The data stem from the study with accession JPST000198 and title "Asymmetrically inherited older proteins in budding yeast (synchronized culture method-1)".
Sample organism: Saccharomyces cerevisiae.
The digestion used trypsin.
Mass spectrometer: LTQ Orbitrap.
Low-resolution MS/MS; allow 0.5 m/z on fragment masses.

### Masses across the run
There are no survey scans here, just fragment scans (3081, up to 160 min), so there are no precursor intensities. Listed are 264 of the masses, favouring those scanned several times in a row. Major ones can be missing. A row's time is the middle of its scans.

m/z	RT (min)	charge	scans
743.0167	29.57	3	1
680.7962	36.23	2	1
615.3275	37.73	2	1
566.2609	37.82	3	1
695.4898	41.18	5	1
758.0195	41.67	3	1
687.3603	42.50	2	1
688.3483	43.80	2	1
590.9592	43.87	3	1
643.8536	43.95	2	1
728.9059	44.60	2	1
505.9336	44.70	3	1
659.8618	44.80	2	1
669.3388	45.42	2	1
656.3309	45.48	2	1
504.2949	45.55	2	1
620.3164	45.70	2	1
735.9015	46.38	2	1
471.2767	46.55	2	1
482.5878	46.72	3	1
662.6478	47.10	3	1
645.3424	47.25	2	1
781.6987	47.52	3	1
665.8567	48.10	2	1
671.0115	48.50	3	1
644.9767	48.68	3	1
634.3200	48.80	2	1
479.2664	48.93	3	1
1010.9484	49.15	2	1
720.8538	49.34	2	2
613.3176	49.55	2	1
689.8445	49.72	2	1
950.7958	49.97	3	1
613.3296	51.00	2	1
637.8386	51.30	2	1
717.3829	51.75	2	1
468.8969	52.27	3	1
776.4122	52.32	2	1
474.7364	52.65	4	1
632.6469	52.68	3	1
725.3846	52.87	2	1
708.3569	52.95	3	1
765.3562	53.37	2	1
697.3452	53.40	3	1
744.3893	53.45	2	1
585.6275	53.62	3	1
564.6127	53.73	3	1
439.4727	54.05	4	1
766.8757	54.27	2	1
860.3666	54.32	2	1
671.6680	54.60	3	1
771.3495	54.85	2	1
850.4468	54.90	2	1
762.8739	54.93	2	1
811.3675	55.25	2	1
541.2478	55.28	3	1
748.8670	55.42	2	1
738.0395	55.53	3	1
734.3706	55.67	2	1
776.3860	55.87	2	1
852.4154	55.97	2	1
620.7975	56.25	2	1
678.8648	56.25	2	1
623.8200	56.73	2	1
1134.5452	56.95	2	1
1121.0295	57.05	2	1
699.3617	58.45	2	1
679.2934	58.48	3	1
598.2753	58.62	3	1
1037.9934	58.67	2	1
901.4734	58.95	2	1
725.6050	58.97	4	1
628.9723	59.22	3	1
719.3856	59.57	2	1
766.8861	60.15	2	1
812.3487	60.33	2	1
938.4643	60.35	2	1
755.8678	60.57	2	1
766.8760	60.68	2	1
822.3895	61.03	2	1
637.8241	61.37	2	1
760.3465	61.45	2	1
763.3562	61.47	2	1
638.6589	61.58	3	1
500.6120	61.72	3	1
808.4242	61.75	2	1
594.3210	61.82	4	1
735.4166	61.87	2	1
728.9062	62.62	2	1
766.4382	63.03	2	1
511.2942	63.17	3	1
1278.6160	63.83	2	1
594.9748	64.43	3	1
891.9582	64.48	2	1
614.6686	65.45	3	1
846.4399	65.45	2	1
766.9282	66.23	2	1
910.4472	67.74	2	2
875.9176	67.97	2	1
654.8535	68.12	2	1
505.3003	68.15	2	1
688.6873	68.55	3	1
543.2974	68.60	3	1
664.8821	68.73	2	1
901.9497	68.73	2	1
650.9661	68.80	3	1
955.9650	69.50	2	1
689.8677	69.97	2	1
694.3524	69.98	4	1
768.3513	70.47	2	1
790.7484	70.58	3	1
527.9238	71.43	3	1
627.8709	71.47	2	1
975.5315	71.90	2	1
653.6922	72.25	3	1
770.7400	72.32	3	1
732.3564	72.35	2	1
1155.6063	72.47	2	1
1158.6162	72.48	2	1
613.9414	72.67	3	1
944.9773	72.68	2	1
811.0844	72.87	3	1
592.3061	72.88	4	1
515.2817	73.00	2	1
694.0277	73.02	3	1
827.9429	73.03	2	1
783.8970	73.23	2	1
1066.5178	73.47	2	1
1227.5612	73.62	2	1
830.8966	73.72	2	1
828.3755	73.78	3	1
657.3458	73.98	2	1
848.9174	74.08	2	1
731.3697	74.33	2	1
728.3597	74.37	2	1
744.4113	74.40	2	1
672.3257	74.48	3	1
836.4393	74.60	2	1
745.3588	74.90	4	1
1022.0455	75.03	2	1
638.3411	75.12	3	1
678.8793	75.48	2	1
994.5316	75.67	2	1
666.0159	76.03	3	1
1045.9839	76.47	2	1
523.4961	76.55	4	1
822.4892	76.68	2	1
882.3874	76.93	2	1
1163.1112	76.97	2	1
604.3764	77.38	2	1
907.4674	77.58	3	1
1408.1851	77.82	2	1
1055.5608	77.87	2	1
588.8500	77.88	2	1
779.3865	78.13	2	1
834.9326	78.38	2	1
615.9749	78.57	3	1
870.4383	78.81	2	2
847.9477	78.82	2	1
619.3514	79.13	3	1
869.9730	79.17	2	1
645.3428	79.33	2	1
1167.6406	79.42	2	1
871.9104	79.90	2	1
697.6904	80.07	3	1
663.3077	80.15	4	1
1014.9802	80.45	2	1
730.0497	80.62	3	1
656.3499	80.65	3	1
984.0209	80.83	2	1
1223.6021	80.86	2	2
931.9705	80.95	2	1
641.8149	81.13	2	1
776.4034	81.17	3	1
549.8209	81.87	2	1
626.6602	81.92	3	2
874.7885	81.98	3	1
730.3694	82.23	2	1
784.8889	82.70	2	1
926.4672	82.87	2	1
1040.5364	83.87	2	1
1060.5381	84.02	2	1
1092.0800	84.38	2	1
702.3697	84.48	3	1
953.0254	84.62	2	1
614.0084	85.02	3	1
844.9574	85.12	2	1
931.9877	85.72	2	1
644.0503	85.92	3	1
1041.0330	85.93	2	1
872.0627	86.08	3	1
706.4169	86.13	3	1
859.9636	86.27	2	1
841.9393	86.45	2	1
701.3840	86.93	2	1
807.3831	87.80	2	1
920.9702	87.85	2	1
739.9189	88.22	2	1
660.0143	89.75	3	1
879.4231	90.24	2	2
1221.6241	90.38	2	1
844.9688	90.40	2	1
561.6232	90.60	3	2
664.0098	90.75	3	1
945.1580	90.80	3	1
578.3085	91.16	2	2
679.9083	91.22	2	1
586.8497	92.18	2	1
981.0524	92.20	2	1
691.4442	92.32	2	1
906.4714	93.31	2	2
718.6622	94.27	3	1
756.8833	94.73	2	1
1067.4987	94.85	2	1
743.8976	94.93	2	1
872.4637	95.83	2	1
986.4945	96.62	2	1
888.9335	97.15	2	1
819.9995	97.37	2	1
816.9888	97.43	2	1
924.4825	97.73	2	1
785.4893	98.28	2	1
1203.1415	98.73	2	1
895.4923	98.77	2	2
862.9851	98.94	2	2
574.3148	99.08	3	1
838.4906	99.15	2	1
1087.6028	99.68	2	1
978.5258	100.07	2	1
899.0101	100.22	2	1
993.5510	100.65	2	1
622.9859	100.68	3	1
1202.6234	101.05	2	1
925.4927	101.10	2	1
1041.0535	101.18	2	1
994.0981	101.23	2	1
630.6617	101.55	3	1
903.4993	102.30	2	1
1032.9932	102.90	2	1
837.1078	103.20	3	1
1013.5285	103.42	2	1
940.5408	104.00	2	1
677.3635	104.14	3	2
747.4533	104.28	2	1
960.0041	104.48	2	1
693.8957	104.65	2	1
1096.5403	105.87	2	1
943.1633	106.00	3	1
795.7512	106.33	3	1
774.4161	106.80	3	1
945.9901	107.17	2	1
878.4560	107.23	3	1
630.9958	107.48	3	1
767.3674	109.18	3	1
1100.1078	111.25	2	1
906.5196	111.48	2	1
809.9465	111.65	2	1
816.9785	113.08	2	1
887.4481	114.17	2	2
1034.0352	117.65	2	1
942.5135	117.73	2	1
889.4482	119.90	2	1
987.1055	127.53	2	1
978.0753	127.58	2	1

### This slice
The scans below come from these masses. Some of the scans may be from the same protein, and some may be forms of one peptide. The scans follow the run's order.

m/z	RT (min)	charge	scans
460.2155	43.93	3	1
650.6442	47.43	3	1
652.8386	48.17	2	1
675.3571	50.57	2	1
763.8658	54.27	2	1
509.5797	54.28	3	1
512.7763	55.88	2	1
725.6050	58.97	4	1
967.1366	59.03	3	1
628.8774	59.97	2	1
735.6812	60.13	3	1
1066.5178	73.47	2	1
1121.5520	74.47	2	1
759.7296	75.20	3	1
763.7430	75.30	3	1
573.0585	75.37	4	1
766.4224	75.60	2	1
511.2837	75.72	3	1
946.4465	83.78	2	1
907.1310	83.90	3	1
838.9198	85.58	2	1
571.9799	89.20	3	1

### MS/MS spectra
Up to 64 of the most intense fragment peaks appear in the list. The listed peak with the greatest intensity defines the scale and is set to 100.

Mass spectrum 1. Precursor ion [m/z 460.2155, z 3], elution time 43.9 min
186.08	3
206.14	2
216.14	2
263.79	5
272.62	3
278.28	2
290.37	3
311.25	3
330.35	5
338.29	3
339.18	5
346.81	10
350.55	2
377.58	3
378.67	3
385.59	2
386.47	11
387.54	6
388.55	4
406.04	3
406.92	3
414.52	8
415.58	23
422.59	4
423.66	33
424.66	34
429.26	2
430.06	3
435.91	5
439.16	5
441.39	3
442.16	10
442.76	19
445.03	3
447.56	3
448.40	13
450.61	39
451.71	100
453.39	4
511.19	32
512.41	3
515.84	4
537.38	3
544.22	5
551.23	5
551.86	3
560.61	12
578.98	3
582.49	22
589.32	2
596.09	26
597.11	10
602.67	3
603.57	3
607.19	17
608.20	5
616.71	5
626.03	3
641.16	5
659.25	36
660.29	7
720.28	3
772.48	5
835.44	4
Match: SKDEFIDEHMK
Assignment confidence: 99%
Ions assigned: 278.28 is y(2) | 544.22 is y(4) | 659.25 is y(5) | 330.35 is y(5) 2+ | 772.48 is y(6) | 582.49 is y(9) 2+ | 216.14 is b(2) | 607.19 is b(5) | 720.28 is b(6) | 835.44 is b(7) | 442.16 is b(4)-H2O | 608.20 is b(5) isotope | 660.29 is y(5) isotope

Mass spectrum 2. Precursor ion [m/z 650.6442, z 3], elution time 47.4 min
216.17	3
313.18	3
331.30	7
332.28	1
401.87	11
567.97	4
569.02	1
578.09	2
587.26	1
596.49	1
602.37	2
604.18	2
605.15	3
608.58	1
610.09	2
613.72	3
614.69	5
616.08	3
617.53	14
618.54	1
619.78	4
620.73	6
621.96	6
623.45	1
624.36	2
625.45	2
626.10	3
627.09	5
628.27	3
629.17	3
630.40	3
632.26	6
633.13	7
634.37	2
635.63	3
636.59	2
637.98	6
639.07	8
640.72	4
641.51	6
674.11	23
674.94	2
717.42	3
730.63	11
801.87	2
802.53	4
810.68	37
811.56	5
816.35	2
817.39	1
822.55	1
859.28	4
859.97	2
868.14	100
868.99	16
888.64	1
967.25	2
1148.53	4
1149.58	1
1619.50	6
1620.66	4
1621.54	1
Match: SKDC[Carbamidomethyl]IIVC[Carbamidomethyl]GDVEQDRR
Assignment confidence: 99%
Ions assigned: 802.53 is y(6) | 401.87 is y(6) 2+ | 567.97 is y(9) 2+ | 617.53 is y(10) 2+ | 674.11 is y(11) 2+ | 730.63 is y(12) 2+ | 868.14 is y(14) 2+ | 621.96 is y(15) 3+ | 216.17 is b(2) | 604.18 is b(5) | 717.42 is b(6) | 1148.53 is b(10) | 624.36 is b(11) 2+ | 810.68 is y(13) 2+ or b(14) 2+ | 1149.58 is b(10) isotope

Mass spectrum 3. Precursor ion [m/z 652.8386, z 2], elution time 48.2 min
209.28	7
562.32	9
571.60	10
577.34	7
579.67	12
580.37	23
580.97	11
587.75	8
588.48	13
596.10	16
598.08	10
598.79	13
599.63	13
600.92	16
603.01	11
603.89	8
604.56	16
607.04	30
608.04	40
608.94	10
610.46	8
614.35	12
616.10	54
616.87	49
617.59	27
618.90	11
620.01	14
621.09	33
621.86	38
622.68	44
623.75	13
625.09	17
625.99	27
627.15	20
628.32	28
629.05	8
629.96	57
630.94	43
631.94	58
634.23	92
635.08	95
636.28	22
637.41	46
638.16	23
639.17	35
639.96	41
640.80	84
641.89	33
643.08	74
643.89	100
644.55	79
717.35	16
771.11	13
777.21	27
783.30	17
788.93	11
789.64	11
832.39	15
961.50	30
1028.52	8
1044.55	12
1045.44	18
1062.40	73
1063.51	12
Match: NKTEDLTNELK
Assignment confidence: 99%
Ions assigned: 604.56 is y(5) | 717.35 is y(6) | 832.39 is y(7) | 961.50 is y(8) | 1062.40 is y(9) | 596.10 is y(10) 2+ | 1045.44 is b(9) | 1044.55 is y(9)-H2O | 1028.52 is b(9)-NH3 | 643.89 is parent-H2O 2+ | 1063.51 is y(9) isotope

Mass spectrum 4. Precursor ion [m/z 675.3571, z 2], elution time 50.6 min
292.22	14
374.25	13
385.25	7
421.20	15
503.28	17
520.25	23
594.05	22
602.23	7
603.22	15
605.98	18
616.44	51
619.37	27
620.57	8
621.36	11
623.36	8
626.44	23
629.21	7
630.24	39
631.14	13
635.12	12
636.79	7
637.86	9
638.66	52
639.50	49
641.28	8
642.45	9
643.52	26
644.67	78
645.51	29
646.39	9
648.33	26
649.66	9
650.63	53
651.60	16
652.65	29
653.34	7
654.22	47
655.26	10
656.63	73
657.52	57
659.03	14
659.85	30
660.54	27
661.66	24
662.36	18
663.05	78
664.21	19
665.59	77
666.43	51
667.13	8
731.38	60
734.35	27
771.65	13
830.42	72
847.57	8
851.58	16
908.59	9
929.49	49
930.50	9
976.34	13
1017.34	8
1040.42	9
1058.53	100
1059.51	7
Match: YKEVVDIEAQR
Assignment confidence: 99%
Ions assigned: 374.25 is y(3) | 616.44 is y(5) | 731.38 is y(6) | 830.42 is y(7) | 929.49 is y(8) | 1058.53 is y(9) | 594.05 is y(10) 2+ | 292.22 is b(2) | 421.20 is b(3) | 520.25 is b(4) | 619.37 is b(5) | 734.35 is b(6) | 847.57 is b(7) | 976.34 is b(8) | 602.23 is b(5)-NH3 | 503.28 is y(4) or b(4)-NH3 | 620.57 is b(5) isotope | 930.50 is y(8) isotope | 1059.51 is y(9) isotope

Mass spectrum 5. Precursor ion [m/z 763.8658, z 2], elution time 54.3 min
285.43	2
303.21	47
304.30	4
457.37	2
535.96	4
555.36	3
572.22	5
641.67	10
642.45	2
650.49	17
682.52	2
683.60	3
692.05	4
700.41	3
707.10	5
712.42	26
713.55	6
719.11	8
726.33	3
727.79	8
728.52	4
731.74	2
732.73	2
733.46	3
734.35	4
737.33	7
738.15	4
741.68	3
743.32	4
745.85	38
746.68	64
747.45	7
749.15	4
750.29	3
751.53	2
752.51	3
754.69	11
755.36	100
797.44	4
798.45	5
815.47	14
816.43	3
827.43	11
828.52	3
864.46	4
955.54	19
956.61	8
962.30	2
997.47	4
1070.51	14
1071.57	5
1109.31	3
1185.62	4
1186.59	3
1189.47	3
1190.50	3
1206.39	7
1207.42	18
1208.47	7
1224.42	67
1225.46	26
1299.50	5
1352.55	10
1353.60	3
Match: NLNDDKDFFDKR
Assignment confidence: 99%
Ions assigned: 303.21 is y(2) | 712.42 is y(5) | 827.43 is y(6) | 955.54 is y(7) | 1070.51 is y(8) | 535.96 is y(8) 2+ | 1185.62 is y(9) | 650.49 is y(10) 2+ | 572.22 is b(5) | 700.41 is b(6) | 815.47 is b(7) | 962.30 is b(8) | 1224.42 is b(10) | 1352.55 is b(11) | 797.44 is b(7)-H2O | 1207.42 is b(10)-NH3 | 754.69 is parent-H2O 2+ | 713.55 is y(5) isotope | 816.43 is b(7) isotope | 828.52 is y(6) isotope | 956.61 is y(7) isotope | 1071.57 is y(8) isotope | 1186.59 is y(9) isotope | 1208.47 is b(10)-NH3 isotope | 1225.46 is b(10) isotope | 1353.60 is b(11) isotope

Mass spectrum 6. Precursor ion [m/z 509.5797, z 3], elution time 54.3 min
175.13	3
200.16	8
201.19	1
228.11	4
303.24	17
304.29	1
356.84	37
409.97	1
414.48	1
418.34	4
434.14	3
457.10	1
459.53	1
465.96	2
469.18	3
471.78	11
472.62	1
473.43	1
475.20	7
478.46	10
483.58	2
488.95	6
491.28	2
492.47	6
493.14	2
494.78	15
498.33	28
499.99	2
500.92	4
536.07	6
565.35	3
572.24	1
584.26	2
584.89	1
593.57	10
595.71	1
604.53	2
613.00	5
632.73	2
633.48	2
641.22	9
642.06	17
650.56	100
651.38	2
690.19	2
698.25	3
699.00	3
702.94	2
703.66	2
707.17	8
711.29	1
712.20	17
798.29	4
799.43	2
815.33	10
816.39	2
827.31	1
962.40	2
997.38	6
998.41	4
The same neutral mass as scan 5, at another charge and at about the same time. Shared peaks include that scan's b(5), b(7), b(8), y(2), y(5) and y(10) 2+.
Match: NLNDDKDFFDKR
Assignment confidence: 99%
Ions assigned: 175.13 is y(1) | 303.24 is y(2) | 418.34 is y(3) | 565.35 is y(4) | 712.20 is y(5) | 356.84 is y(5) 2+ | 478.46 is y(7) 2+ | 593.57 is y(9) 2+ | 650.56 is y(10) 2+ | 707.17 is y(11) 2+ | 471.78 is y(11) 3+ | 228.11 is b(2) | 572.24 is b(5) | 815.33 is b(7) | 962.40 is b(8) | 469.18 is y(7)-H2O 2+ | 641.22 is y(10)-H2O 2+ | 798.29 is b(7)-NH3 | 200.16 is a(2) | 799.43 is b(7)-NH3 isotope | 816.39 is b(7) isotope

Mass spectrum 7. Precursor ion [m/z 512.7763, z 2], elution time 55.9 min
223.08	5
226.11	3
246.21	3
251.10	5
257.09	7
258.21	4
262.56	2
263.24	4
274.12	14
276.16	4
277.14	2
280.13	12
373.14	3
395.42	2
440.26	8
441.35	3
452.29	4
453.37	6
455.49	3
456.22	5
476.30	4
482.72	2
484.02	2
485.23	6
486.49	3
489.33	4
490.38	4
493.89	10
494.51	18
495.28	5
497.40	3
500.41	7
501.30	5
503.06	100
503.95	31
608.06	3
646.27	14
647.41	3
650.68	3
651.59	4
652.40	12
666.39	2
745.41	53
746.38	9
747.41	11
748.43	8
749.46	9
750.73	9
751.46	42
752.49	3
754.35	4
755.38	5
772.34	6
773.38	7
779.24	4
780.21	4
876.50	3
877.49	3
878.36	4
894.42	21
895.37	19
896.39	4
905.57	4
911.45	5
Match: LC[Carbamidomethyl]VQELEK[Label:13C(6)]
Assignment confidence: 99%
Ions assigned: 395.42 is y(3) | 652.40 is y(5) | 751.46 is y(6) | 911.45 is y(7) | 274.12 is b(2) | 373.14 is b(3) | 894.42 is y(7)-NH3 | 246.21 is a(2) | 752.49 is y(6) isotope

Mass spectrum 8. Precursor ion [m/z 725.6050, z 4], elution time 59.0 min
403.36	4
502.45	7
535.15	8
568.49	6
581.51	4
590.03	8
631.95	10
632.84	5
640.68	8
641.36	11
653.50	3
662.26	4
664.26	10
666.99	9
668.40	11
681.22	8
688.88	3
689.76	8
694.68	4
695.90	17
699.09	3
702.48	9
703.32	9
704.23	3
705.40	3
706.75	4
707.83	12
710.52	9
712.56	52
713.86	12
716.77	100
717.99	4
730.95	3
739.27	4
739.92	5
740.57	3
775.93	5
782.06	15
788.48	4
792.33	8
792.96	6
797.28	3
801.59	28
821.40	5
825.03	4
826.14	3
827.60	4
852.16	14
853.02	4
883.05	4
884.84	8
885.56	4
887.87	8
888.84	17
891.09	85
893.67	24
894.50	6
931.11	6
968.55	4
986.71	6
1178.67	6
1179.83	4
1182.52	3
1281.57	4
Match: QTPTEEESHSATPTPKPLSYSEVVER
Assignment confidence: 99%
Ions assigned: 403.36 is y(3) | 968.55 is y(8) | 1178.67 is y(10) | 702.48 is y(12) 2+ | 801.59 is y(14) 2+ | 852.16 is y(15) 2+ | 887.87 is y(16) 2+ | 931.11 is y(17) 2+ | 666.99 is y(18) 3+ | 695.90 is y(19) 3+ | 782.06 is y(21) 3+ | 891.09 is y(24) 3+ | 1281.57 is b(12)-NH3 | 1179.83 is y(10) isotope

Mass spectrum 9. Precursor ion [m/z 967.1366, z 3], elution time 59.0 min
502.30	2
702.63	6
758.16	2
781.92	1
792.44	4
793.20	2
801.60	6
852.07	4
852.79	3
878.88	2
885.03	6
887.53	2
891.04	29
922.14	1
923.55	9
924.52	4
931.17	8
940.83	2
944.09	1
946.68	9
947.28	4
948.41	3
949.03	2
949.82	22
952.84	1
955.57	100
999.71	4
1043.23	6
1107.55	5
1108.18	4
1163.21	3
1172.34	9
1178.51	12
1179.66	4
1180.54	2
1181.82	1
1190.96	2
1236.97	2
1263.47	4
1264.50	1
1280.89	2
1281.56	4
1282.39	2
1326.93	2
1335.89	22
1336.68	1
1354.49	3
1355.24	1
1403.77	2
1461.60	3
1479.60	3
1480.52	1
Same neutral mass as scan 8, in a different charge state and at about the same time. The peaks in common include scan 8's y(10), y(12) 2+, y(14) 2+, y(15) 2+, y(17) 2+ and y(24) 3+.
Match: QTPTEEESHSATPTPKPLSYSEVVER
Assignment confidence: 99%
Ions assigned: 1178.51 is y(10) | 1403.77 is y(12) | 702.63 is y(12) 2+ | 801.60 is y(14) 2+ | 852.07 is y(15) 2+ | 931.17 is y(17) 2+ | 999.71 is y(18) 2+ | 1043.23 is y(19) 2+ | 1107.55 is y(20) 2+ | 1172.34 is y(21) 2+ | 1335.89 is y(24) 2+ | 891.04 is y(24) 3+ | 792.44 is y(14)-H2O 2+ | 1163.21 is y(21)-H2O 2+ | 1281.56 is b(12)-NH3 | 1479.60 is b(14)-NH3 | 1179.66 is y(10) isotope | 1282.39 is b(12)-NH3 isotope | 1480.52 is b(14)-NH3 isotope

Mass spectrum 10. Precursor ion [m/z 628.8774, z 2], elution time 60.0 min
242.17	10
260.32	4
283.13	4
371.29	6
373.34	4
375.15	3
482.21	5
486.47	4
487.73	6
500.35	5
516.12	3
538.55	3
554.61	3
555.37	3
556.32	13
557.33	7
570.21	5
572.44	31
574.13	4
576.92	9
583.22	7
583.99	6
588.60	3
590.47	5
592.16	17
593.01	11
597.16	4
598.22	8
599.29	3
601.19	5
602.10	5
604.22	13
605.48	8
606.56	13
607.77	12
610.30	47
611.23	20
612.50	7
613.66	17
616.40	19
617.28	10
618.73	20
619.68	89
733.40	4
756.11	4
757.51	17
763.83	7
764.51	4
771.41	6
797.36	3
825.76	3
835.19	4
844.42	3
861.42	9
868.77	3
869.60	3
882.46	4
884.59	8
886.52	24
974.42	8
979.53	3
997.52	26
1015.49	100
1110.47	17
Match: LKEEEAALLIK
Assignment confidence: 99%
Ions assigned: 260.32 is y(2) | 373.34 is y(3) | 486.47 is y(4) | 757.51 is y(7) | 886.52 is y(8) | 1015.49 is y(9) | 572.44 is y(10) 2+ | 242.17 is b(2) | 371.29 is b(3) | 500.35 is b(4) | 771.41 is b(7) | 884.59 is b(8) | 997.52 is b(9) | 482.21 is b(4)-H2O | 979.53 is b(9)-H2O | 619.68 is parent-H2O 2+

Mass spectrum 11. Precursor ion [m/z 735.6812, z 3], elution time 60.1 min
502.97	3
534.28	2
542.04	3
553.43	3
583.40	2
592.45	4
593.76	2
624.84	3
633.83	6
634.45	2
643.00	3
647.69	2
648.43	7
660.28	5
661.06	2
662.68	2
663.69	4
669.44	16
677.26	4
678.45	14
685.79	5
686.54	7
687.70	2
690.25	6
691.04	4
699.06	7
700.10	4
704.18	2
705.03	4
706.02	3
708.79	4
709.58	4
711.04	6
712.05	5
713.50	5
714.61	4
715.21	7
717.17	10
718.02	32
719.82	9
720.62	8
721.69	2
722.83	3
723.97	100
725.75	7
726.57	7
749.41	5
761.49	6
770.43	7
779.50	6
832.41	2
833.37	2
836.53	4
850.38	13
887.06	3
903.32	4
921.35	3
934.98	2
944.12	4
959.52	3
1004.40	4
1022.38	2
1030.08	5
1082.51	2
Match: SANHTLTDELTTATTNTNGDK
Assignment confidence: 99%
Ions assigned: 534.28 is y(5) | 648.43 is y(6) | 749.41 is y(7) | 850.38 is y(8) | 1082.51 is b(10) | 678.45 is b(13) 2+ | 669.44 is b(13)-H2O 2+ | 719.82 is b(14)-H2O 2+

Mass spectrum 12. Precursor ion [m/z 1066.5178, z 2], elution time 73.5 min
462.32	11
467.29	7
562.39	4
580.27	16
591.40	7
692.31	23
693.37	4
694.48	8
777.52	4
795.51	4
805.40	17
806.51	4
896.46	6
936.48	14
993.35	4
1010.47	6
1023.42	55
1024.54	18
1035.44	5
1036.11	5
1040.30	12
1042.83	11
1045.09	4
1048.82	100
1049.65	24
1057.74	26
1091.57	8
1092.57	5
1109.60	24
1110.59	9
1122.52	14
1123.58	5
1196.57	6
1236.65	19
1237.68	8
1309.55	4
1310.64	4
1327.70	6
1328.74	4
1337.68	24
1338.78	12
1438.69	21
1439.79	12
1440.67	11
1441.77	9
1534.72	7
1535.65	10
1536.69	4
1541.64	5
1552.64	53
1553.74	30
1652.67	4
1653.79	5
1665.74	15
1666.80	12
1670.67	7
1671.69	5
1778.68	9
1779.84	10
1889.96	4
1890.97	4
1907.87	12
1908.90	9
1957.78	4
Match: HSELINTTNVSMLTETGER
Assignment confidence: 99%
Ions assigned: 462.32 is y(4) | 591.40 is y(5) | 692.31 is y(6) | 805.40 is y(7) | 936.48 is y(8) | 1023.42 is y(9) | 1122.52 is y(10) | 1236.65 is y(11) | 1337.68 is y(12) | 1438.69 is y(13) | 1552.64 is y(14) | 1665.74 is y(15) | 1907.87 is y(17) | 467.29 is b(4) | 580.27 is b(5) | 694.48 is b(6) | 795.51 is b(7) | 896.46 is b(8) | 1010.47 is b(9) | 1109.60 is b(10) | 1196.57 is b(11) | 1327.70 is b(12) | 1541.64 is b(14) | 1670.67 is b(15) | 1957.78 is b(18) | 1534.72 is y(14)-H2O | 1535.65 is y(14)-NH3 | 1889.96 is y(17)-H2O | 562.39 is b(5)-H2O | 777.52 is b(7)-H2O | 993.35 is b(9)-NH3 | 1091.57 is b(10)-H2O | 1309.55 is b(12)-H2O | 1652.67 is b(15)-H2O | 1653.79 is b(15)-NH3 | 1057.74 is parent-H2O 2+ | 693.37 is y(6) isotope | 806.51 is y(7) isotope | 1024.54 is y(9) isotope | 1110.59 is b(10) isotope | 1123.58 is y(10) isotope | 1237.68 is y(11) isotope | 1328.74 is b(12) isotope | 1338.78 is y(12) isotope | 1439.79 is y(13) isotope | 1536.69 is y(14)-NH3 isotope | 1553.74 is y(14) isotope | 1666.80 is y(15) isotope | 1671.69 is b(15) isotope | 1908.90 is y(17) isotope

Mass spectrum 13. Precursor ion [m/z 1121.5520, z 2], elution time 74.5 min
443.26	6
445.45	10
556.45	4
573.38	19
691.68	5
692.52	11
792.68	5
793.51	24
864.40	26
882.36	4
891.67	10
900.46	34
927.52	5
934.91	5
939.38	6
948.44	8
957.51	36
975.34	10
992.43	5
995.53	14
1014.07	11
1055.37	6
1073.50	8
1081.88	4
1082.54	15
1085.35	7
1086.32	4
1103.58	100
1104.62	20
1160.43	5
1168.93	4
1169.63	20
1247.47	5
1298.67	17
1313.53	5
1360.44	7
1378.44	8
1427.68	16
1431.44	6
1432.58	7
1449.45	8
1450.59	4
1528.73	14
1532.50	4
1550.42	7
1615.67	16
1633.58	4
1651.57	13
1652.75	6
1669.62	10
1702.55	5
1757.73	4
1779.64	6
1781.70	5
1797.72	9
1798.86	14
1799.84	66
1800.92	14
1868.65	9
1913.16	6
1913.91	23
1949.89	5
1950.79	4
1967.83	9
Match: NTINPSSTEESSMATLQAVQK[Label:13C(6)]
Assignment confidence: 99%
Ions assigned: 692.52 is y(6) | 793.51 is y(7) | 864.40 is y(8) | 995.53 is y(9) | 1082.54 is y(10) | 1169.63 is y(11) | 1298.67 is y(12) | 1427.68 is y(13) | 1528.73 is y(14) | 1615.67 is y(15) | 1799.84 is y(17) | 900.46 is y(17) 2+ | 1913.91 is y(18) | 957.51 is y(18) 2+ | 1014.07 is y(19) 2+ | 443.26 is b(4) | 1073.50 is b(10) | 1160.43 is b(11) | 1247.47 is b(12) | 1378.44 is b(13) | 1449.45 is b(14) | 948.44 is y(18)-H2O 2+ | 927.52 is b(9)-NH3 | 1055.37 is b(10)-H2O | 1360.44 is b(13)-H2O | 1431.44 is b(14)-H2O | 1432.58 is b(14)-NH3 | 1532.50 is b(15)-H2O | 1450.59 is b(14) isotope | 1800.92 is y(17) isotope

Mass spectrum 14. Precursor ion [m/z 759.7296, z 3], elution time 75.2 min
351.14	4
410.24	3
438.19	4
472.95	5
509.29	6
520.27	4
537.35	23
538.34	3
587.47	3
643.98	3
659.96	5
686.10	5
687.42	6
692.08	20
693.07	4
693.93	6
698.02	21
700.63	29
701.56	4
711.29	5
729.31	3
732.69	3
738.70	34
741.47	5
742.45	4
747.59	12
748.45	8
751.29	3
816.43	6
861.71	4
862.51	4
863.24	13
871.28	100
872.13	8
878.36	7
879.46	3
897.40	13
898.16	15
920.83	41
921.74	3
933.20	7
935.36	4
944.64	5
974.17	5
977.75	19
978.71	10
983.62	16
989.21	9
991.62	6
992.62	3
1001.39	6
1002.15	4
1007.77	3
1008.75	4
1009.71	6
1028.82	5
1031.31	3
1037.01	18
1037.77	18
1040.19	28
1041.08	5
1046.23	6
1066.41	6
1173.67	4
Match: SVNHVPEDILNDKELNEAIK
Assignment confidence: 99%
Ions assigned: 687.42 is y(6) | 816.43 is y(7) | 944.64 is y(8) | 1173.67 is y(10) | 587.47 is y(10) 2+ | 700.63 is y(12) 2+ | 871.28 is y(15) 2+ | 920.83 is y(16) 2+ | 989.21 is y(17) 2+ | 1046.23 is y(18) 2+ | 698.02 is y(18) 3+ | 438.19 is b(4) | 537.35 is b(5) | 878.36 is b(8) | 991.62 is b(9) | 974.17 is b(17) 2+ | 1009.71 is b(18) 2+ | 1037.01 is y(18)-H2O 2+ | 520.27 is b(5)-NH3 | 538.34 is b(5) isotope | 879.46 is b(8) isotope | 992.62 is b(9) isotope

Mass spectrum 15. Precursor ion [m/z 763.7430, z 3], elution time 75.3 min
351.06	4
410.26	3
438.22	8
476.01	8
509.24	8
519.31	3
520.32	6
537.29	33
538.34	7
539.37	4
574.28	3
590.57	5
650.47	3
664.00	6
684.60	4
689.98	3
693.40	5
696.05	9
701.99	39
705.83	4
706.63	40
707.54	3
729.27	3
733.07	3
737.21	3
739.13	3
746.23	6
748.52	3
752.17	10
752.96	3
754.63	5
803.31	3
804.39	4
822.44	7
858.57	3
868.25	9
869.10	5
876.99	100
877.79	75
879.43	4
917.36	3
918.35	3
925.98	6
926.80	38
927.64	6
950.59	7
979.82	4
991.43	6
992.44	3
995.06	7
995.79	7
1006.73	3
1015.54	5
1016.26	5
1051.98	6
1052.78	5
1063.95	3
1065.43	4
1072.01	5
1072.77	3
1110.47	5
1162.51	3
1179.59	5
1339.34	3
Against scan 14, this peptide measures about 12.04 Da heavier. Recurring here: that scan's b(4), b(5) and b(9). Shifted by that mass, divided by the ion's charge: that scan's y(12) 2+ to 706.63, y(15) 2+ to 876.99, y(16) 2+ to 926.80, y(17) 2+ to 995.06, y(18) 3+ to 701.99.
Match: SVNHVPEDILNDK[Label:13C(6)]ELNEAIK[Label:13C(6)]
Assignment confidence: 90%
Ions assigned: 693.40 is y(6) | 822.44 is y(7) | 706.63 is y(12) 2+ | 876.99 is y(15) 2+ | 926.80 is y(16) 2+ | 995.06 is y(17) 2+ | 701.99 is y(18) 3+ | 438.22 is b(4) | 537.29 is b(5) | 991.43 is b(9) | 868.25 is y(15)-H2O 2+ | 519.31 is b(5)-H2O | 410.26 is a(4) | 509.24 is a(5) | 696.05 is y(18)-H2O 3+ or y(18)-NH3 3+ | 538.34 is b(5) isotope | 992.44 is b(9) isotope

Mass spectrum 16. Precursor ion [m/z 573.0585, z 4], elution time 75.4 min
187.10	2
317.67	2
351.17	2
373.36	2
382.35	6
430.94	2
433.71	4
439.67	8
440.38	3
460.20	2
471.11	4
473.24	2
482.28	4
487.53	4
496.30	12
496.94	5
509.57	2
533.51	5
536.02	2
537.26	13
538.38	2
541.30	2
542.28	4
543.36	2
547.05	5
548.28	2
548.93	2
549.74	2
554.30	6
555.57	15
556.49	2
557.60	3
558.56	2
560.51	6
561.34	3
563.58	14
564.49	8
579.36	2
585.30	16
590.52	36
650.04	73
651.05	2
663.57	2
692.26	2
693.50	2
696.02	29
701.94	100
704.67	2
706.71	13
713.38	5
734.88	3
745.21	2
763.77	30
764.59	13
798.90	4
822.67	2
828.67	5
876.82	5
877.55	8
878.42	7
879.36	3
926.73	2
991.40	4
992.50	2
The same neutral mass as scan 15, at another charge and at about the same time. The peaks in common include scan 15's b(5), b(9), y(6), y(12) 2+, y(16) 2+ and y(18) 3+.
Match: SVNHVPEDILNDK[Label:13C(6)]ELNEAIK[Label:13C(6)]
Assignment confidence: 99%
Ions assigned: 693.50 is y(6) | 650.04 is y(11) 2+ | 706.71 is y(12) 2+ | 763.77 is y(13) 2+ | 828.67 is y(14) 2+ | 585.30 is y(15) 3+ | 926.73 is y(16) 2+ | 701.94 is y(18) 3+ | 187.10 is b(2) | 537.26 is b(5) | 439.67 is b(8) 2+ | 991.40 is b(9) | 496.30 is b(9) 2+ | 798.90 is b(14) 2+ | 538.38 is b(5) isotope | 992.50 is b(9) isotope

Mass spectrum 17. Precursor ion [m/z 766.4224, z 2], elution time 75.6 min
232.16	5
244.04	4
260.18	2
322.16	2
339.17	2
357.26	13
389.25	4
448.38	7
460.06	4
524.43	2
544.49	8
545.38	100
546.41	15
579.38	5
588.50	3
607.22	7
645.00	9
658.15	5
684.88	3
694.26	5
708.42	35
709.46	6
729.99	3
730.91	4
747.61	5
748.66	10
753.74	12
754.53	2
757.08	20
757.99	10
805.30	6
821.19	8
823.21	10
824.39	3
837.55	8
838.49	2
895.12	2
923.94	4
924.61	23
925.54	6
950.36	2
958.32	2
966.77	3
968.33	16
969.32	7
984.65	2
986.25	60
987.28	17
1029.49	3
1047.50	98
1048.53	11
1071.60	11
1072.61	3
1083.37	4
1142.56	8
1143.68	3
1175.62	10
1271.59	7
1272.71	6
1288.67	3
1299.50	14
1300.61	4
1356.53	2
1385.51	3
Match: NELKPELEATFLK
Assignment confidence: 99%
Ions assigned: 260.18 is y(2) | 579.38 is y(5) | 708.42 is y(6) | 950.36 is y(8) | 1047.50 is y(9) | 524.43 is y(9) 2+ | 1175.62 is y(10) | 588.50 is y(10) 2+ | 1288.67 is y(11) | 645.00 is y(11) 2+ | 244.04 is b(2) | 357.26 is b(3) | 1385.51 is b(12) | 389.25 is y(3)-H2O | 1029.49 is y(9)-H2O | 1271.59 is y(11)-NH3 | 339.17 is b(3)-H2O | 694.26 is b(6)-NH3 | 757.08 is parent-H2O 2+ | 1048.53 is y(9) isotope

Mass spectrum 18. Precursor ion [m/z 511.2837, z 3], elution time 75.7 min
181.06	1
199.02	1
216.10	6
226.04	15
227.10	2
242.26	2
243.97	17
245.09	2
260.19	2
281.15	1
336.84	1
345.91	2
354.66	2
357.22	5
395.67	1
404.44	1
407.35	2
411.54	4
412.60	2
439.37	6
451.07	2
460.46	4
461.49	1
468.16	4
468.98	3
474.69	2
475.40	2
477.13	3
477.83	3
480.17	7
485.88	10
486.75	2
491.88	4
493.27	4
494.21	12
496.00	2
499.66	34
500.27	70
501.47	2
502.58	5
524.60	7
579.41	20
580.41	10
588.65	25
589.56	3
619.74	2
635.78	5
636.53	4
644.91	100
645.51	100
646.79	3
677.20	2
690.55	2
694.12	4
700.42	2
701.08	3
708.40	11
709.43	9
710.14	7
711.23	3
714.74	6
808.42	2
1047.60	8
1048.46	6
Same neutral mass as scan 17, in a different charge state and at about the same time. Recurring here: that scan's b(2), b(3), y(2), y(5), y(6), y(9), y(10) 2+ and y(11) 2+.
Match: NELKPELEATFLK
Assignment confidence: 99%
Ions assigned: 260.19 is y(2) | 407.35 is y(3) | 579.41 is y(5) | 708.40 is y(6) | 1047.60 is y(9) | 588.65 is y(10) 2+ | 644.91 is y(11) 2+ | 243.97 is b(2) | 357.22 is b(3) | 242.26 is y(2)-H2O | 226.04 is b(2)-H2O | 216.10 is a(2) | 1048.46 is y(9) isotope

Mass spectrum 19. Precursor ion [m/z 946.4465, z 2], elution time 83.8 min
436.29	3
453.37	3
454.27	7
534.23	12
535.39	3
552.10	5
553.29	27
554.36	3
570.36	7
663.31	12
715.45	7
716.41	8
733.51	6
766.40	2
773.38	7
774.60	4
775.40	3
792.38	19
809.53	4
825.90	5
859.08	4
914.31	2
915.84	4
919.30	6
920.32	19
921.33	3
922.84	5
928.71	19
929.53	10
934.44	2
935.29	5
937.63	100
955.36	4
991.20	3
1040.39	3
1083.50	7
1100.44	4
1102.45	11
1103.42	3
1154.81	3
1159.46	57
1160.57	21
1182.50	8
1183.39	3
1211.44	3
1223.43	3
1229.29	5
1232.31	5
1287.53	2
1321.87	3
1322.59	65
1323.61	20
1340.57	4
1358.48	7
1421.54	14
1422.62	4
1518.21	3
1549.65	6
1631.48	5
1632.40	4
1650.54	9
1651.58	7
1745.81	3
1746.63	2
Match: QITQVYGFYEEC[Carbamidomethyl]LNK
Assignment confidence: 99%
Ions assigned: 534.23 is y(4) | 663.31 is y(5) | 792.38 is y(6) | 955.36 is y(7) | 1102.45 is y(8) | 1159.46 is y(9) | 1322.59 is y(10) | 1421.54 is y(11) | 1549.65 is y(12) | 1650.54 is y(13) | 825.90 is y(13) 2+ | 570.36 is b(5) | 733.51 is b(6) | 1100.44 is b(9) | 1358.48 is b(11) | 453.37 is b(4)-H2O | 454.27 is b(4)-NH3 | 553.29 is b(5)-NH3 | 715.45 is b(6)-H2O | 716.41 is b(6)-NH3 | 773.38 is b(7)-NH3 | 919.30 is b(8)-H2O | 920.32 is b(8)-NH3 | 1083.50 is b(9)-NH3 | 1211.44 is b(10)-H2O | 1340.57 is b(11)-H2O | 937.63 is parent-H2O 2+ | 535.39 is y(4) isotope | 554.36 is b(5)-NH3 isotope | 921.33 is b(8)-NH3 isotope | 1103.42 is y(8) isotope | 1160.57 is y(9) isotope | 1323.61 is y(10) isotope | 1422.62 is y(11) isotope | 1651.58 is y(13) isotope

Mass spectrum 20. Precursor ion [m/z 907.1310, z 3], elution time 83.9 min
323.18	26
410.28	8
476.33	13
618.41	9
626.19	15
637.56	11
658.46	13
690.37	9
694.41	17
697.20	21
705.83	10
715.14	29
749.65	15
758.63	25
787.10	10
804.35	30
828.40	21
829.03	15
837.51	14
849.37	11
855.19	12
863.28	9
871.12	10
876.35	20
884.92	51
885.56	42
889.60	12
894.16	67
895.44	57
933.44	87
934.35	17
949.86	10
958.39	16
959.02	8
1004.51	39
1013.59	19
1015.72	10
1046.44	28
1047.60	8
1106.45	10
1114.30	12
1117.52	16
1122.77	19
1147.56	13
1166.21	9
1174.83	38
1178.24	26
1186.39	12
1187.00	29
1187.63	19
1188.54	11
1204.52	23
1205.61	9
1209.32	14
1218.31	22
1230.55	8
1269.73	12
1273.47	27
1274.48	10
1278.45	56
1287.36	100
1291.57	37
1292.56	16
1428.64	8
Match: GVQSPPKPPPSNEISGTIENDVESIK
Assignment confidence: 99%
Ions assigned: 476.33 is y(4) | 690.37 is y(6) | 804.35 is y(7) | 933.44 is y(8) | 1046.44 is y(9) | 1147.56 is y(10) | 1204.52 is y(11) | 1291.57 is y(12) | 1013.59 is y(19) 2+ | 1174.83 is y(22) 2+ | 1218.31 is y(23) 2+ | 694.41 is b(7) | 658.46 is b(13) 2+ | 1428.64 is b(14) | 715.14 is b(14) 2+ | 787.10 is b(16) 2+ | 837.51 is b(17) 2+ | 894.16 is b(18) 2+ | 958.39 is b(19) 2+ | 1015.72 is b(20) 2+ | 1122.77 is b(22) 2+ | 1187.00 is b(23) 2+ | 1230.55 is b(24) 2+ | 1287.36 is b(25) 2+ | 1004.51 is y(19)-H2O 2+ | 705.83 is b(14)-H2O 2+ | 828.40 is b(17)-H2O 2+ | 884.92 is b(18)-H2O 2+ | 1178.24 is b(23)-H2O 2+ | 934.35 is y(8) isotope | 1047.60 is y(9) isotope | 1205.61 is y(11) isotope | 1292.56 is y(12) isotope

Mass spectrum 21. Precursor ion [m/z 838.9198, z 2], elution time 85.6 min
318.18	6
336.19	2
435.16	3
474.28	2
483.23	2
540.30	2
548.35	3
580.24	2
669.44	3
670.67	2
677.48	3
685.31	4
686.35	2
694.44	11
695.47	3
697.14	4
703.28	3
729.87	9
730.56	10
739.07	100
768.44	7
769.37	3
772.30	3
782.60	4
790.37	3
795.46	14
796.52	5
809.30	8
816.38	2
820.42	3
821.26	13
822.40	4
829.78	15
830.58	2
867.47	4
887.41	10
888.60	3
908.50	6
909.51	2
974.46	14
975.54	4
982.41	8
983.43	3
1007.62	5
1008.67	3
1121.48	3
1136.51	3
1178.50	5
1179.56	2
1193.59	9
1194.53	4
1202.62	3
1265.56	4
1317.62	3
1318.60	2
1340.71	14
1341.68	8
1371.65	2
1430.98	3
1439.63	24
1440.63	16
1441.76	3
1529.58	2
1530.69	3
Match: LSPNSGFSPIEIEMR
Assignment confidence: 99%
Ions assigned: 435.16 is y(3) | 548.35 is y(4) | 677.48 is y(5) | 974.46 is y(8) | 1121.48 is y(9) | 1178.50 is y(10) | 1265.56 is y(11) | 739.07 is y(13) 2+ | 703.28 is b(7) | 1371.65 is b(13) | 729.87 is y(13)-H2O 2+ | 685.31 is b(7)-H2O | 982.41 is b(10)-H2O | 887.41 is y(7) or b(9) | 829.78 is parent-H2O 2+ | 975.54 is y(8) isotope | 1179.56 is y(10) isotope

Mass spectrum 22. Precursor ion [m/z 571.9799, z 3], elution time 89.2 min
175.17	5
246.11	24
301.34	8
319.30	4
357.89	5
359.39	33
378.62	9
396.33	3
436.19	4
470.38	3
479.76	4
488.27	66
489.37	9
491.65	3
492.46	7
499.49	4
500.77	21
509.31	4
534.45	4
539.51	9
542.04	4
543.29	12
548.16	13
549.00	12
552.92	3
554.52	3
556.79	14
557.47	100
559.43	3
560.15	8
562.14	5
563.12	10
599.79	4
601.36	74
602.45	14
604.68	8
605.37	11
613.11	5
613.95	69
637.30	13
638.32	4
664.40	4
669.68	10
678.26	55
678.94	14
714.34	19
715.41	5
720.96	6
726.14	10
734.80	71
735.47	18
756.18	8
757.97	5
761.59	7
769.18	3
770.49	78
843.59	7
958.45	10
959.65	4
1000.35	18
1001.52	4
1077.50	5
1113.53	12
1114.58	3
Match: LQKLSWNEINELIN
Assignment confidence: 99%
Ions assigned: 246.11 is y(2) | 359.39 is y(3) | 488.27 is y(4) | 958.45 is y(8) | 378.62 is b(6) 2+ | 556.79 is b(9) 2+ | 613.95 is b(10) 2+ | 678.26 is b(11) 2+ | 734.80 is b(12) 2+ | 726.14 is b(12)-H2O 2+ | 489.37 is y(4) isotope | 959.65 is y(8) isotope

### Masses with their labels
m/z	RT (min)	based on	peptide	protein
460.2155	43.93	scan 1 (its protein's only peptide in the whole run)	SKDEFIDEHMK	MSN5 (rests on one peptide)
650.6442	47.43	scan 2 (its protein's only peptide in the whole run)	SKDC[Carbamidomethyl]IIVC[Carbamidomethyl]GDVEQDRR	PDE1 (rests on one peptide)
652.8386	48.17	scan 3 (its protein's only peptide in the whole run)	NKTEDLTNELK	MAD1 (rests on one peptide)
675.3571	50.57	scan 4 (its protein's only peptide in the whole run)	YKEVVDIEAQR	CDC5 (rests on one peptide)
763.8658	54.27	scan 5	NLNDDKDFFDKR	SEC63
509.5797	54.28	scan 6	NLNDDKDFFDKR	SEC63
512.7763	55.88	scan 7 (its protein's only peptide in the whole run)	LC[Carbamidomethyl]VQELEK[Label:13C(6)]	PRE1 (rests on one peptide)
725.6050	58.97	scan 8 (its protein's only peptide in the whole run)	QTPTEEESHSATPTPKPLSYSEVVER	PSP2 (rests on one peptide)
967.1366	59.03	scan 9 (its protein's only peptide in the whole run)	QTPTEEESHSATPTPKPLSYSEVVER	PSP2 (rests on one peptide)
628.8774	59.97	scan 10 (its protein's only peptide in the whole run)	LKEEEAALLIK	ESC2 (rests on one peptide)
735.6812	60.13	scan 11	SANHTLTDELTTATTNTNGDK	RHO5
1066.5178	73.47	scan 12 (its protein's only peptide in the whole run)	HSELINTTNVSMLTETGER	UTP10 (rests on one peptide)
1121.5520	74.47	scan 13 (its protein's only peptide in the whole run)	NTINPSSTEESSMATLQAVQK[Label:13C(6)]	FOX2 (rests on one peptide)
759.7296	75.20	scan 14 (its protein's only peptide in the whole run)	SVNHVPEDILNDKELNEAIK	DPH1 (rests on one peptide)
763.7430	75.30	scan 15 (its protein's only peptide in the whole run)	SVNHVPEDILNDK[Label:13C(6)]ELNEAIK[Label:13C(6)]	DPH1 (rests on one peptide)
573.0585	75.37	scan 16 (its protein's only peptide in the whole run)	SVNHVPEDILNDK[Label:13C(6)]ELNEAIK[Label:13C(6)]	DPH1 (rests on one peptide)
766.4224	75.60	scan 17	NELKPELEATFLK	UTP22
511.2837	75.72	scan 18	NELKPELEATFLK	UTP22
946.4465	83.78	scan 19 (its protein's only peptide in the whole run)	QITQVYGFYEEC[Carbamidomethyl]LNK	SIT4 (rests on one peptide)
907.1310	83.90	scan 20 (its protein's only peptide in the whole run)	GVQSPPKPPPSNEISGTIENDVESIK	NGG1 (rests on one peptide)
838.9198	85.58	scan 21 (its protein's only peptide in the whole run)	LSPNSGFSPIEIEMR	ASG1 (rests on one peptide)
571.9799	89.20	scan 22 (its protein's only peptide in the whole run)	LQKLSWNEINELIN	RAD1 (rests on one peptide)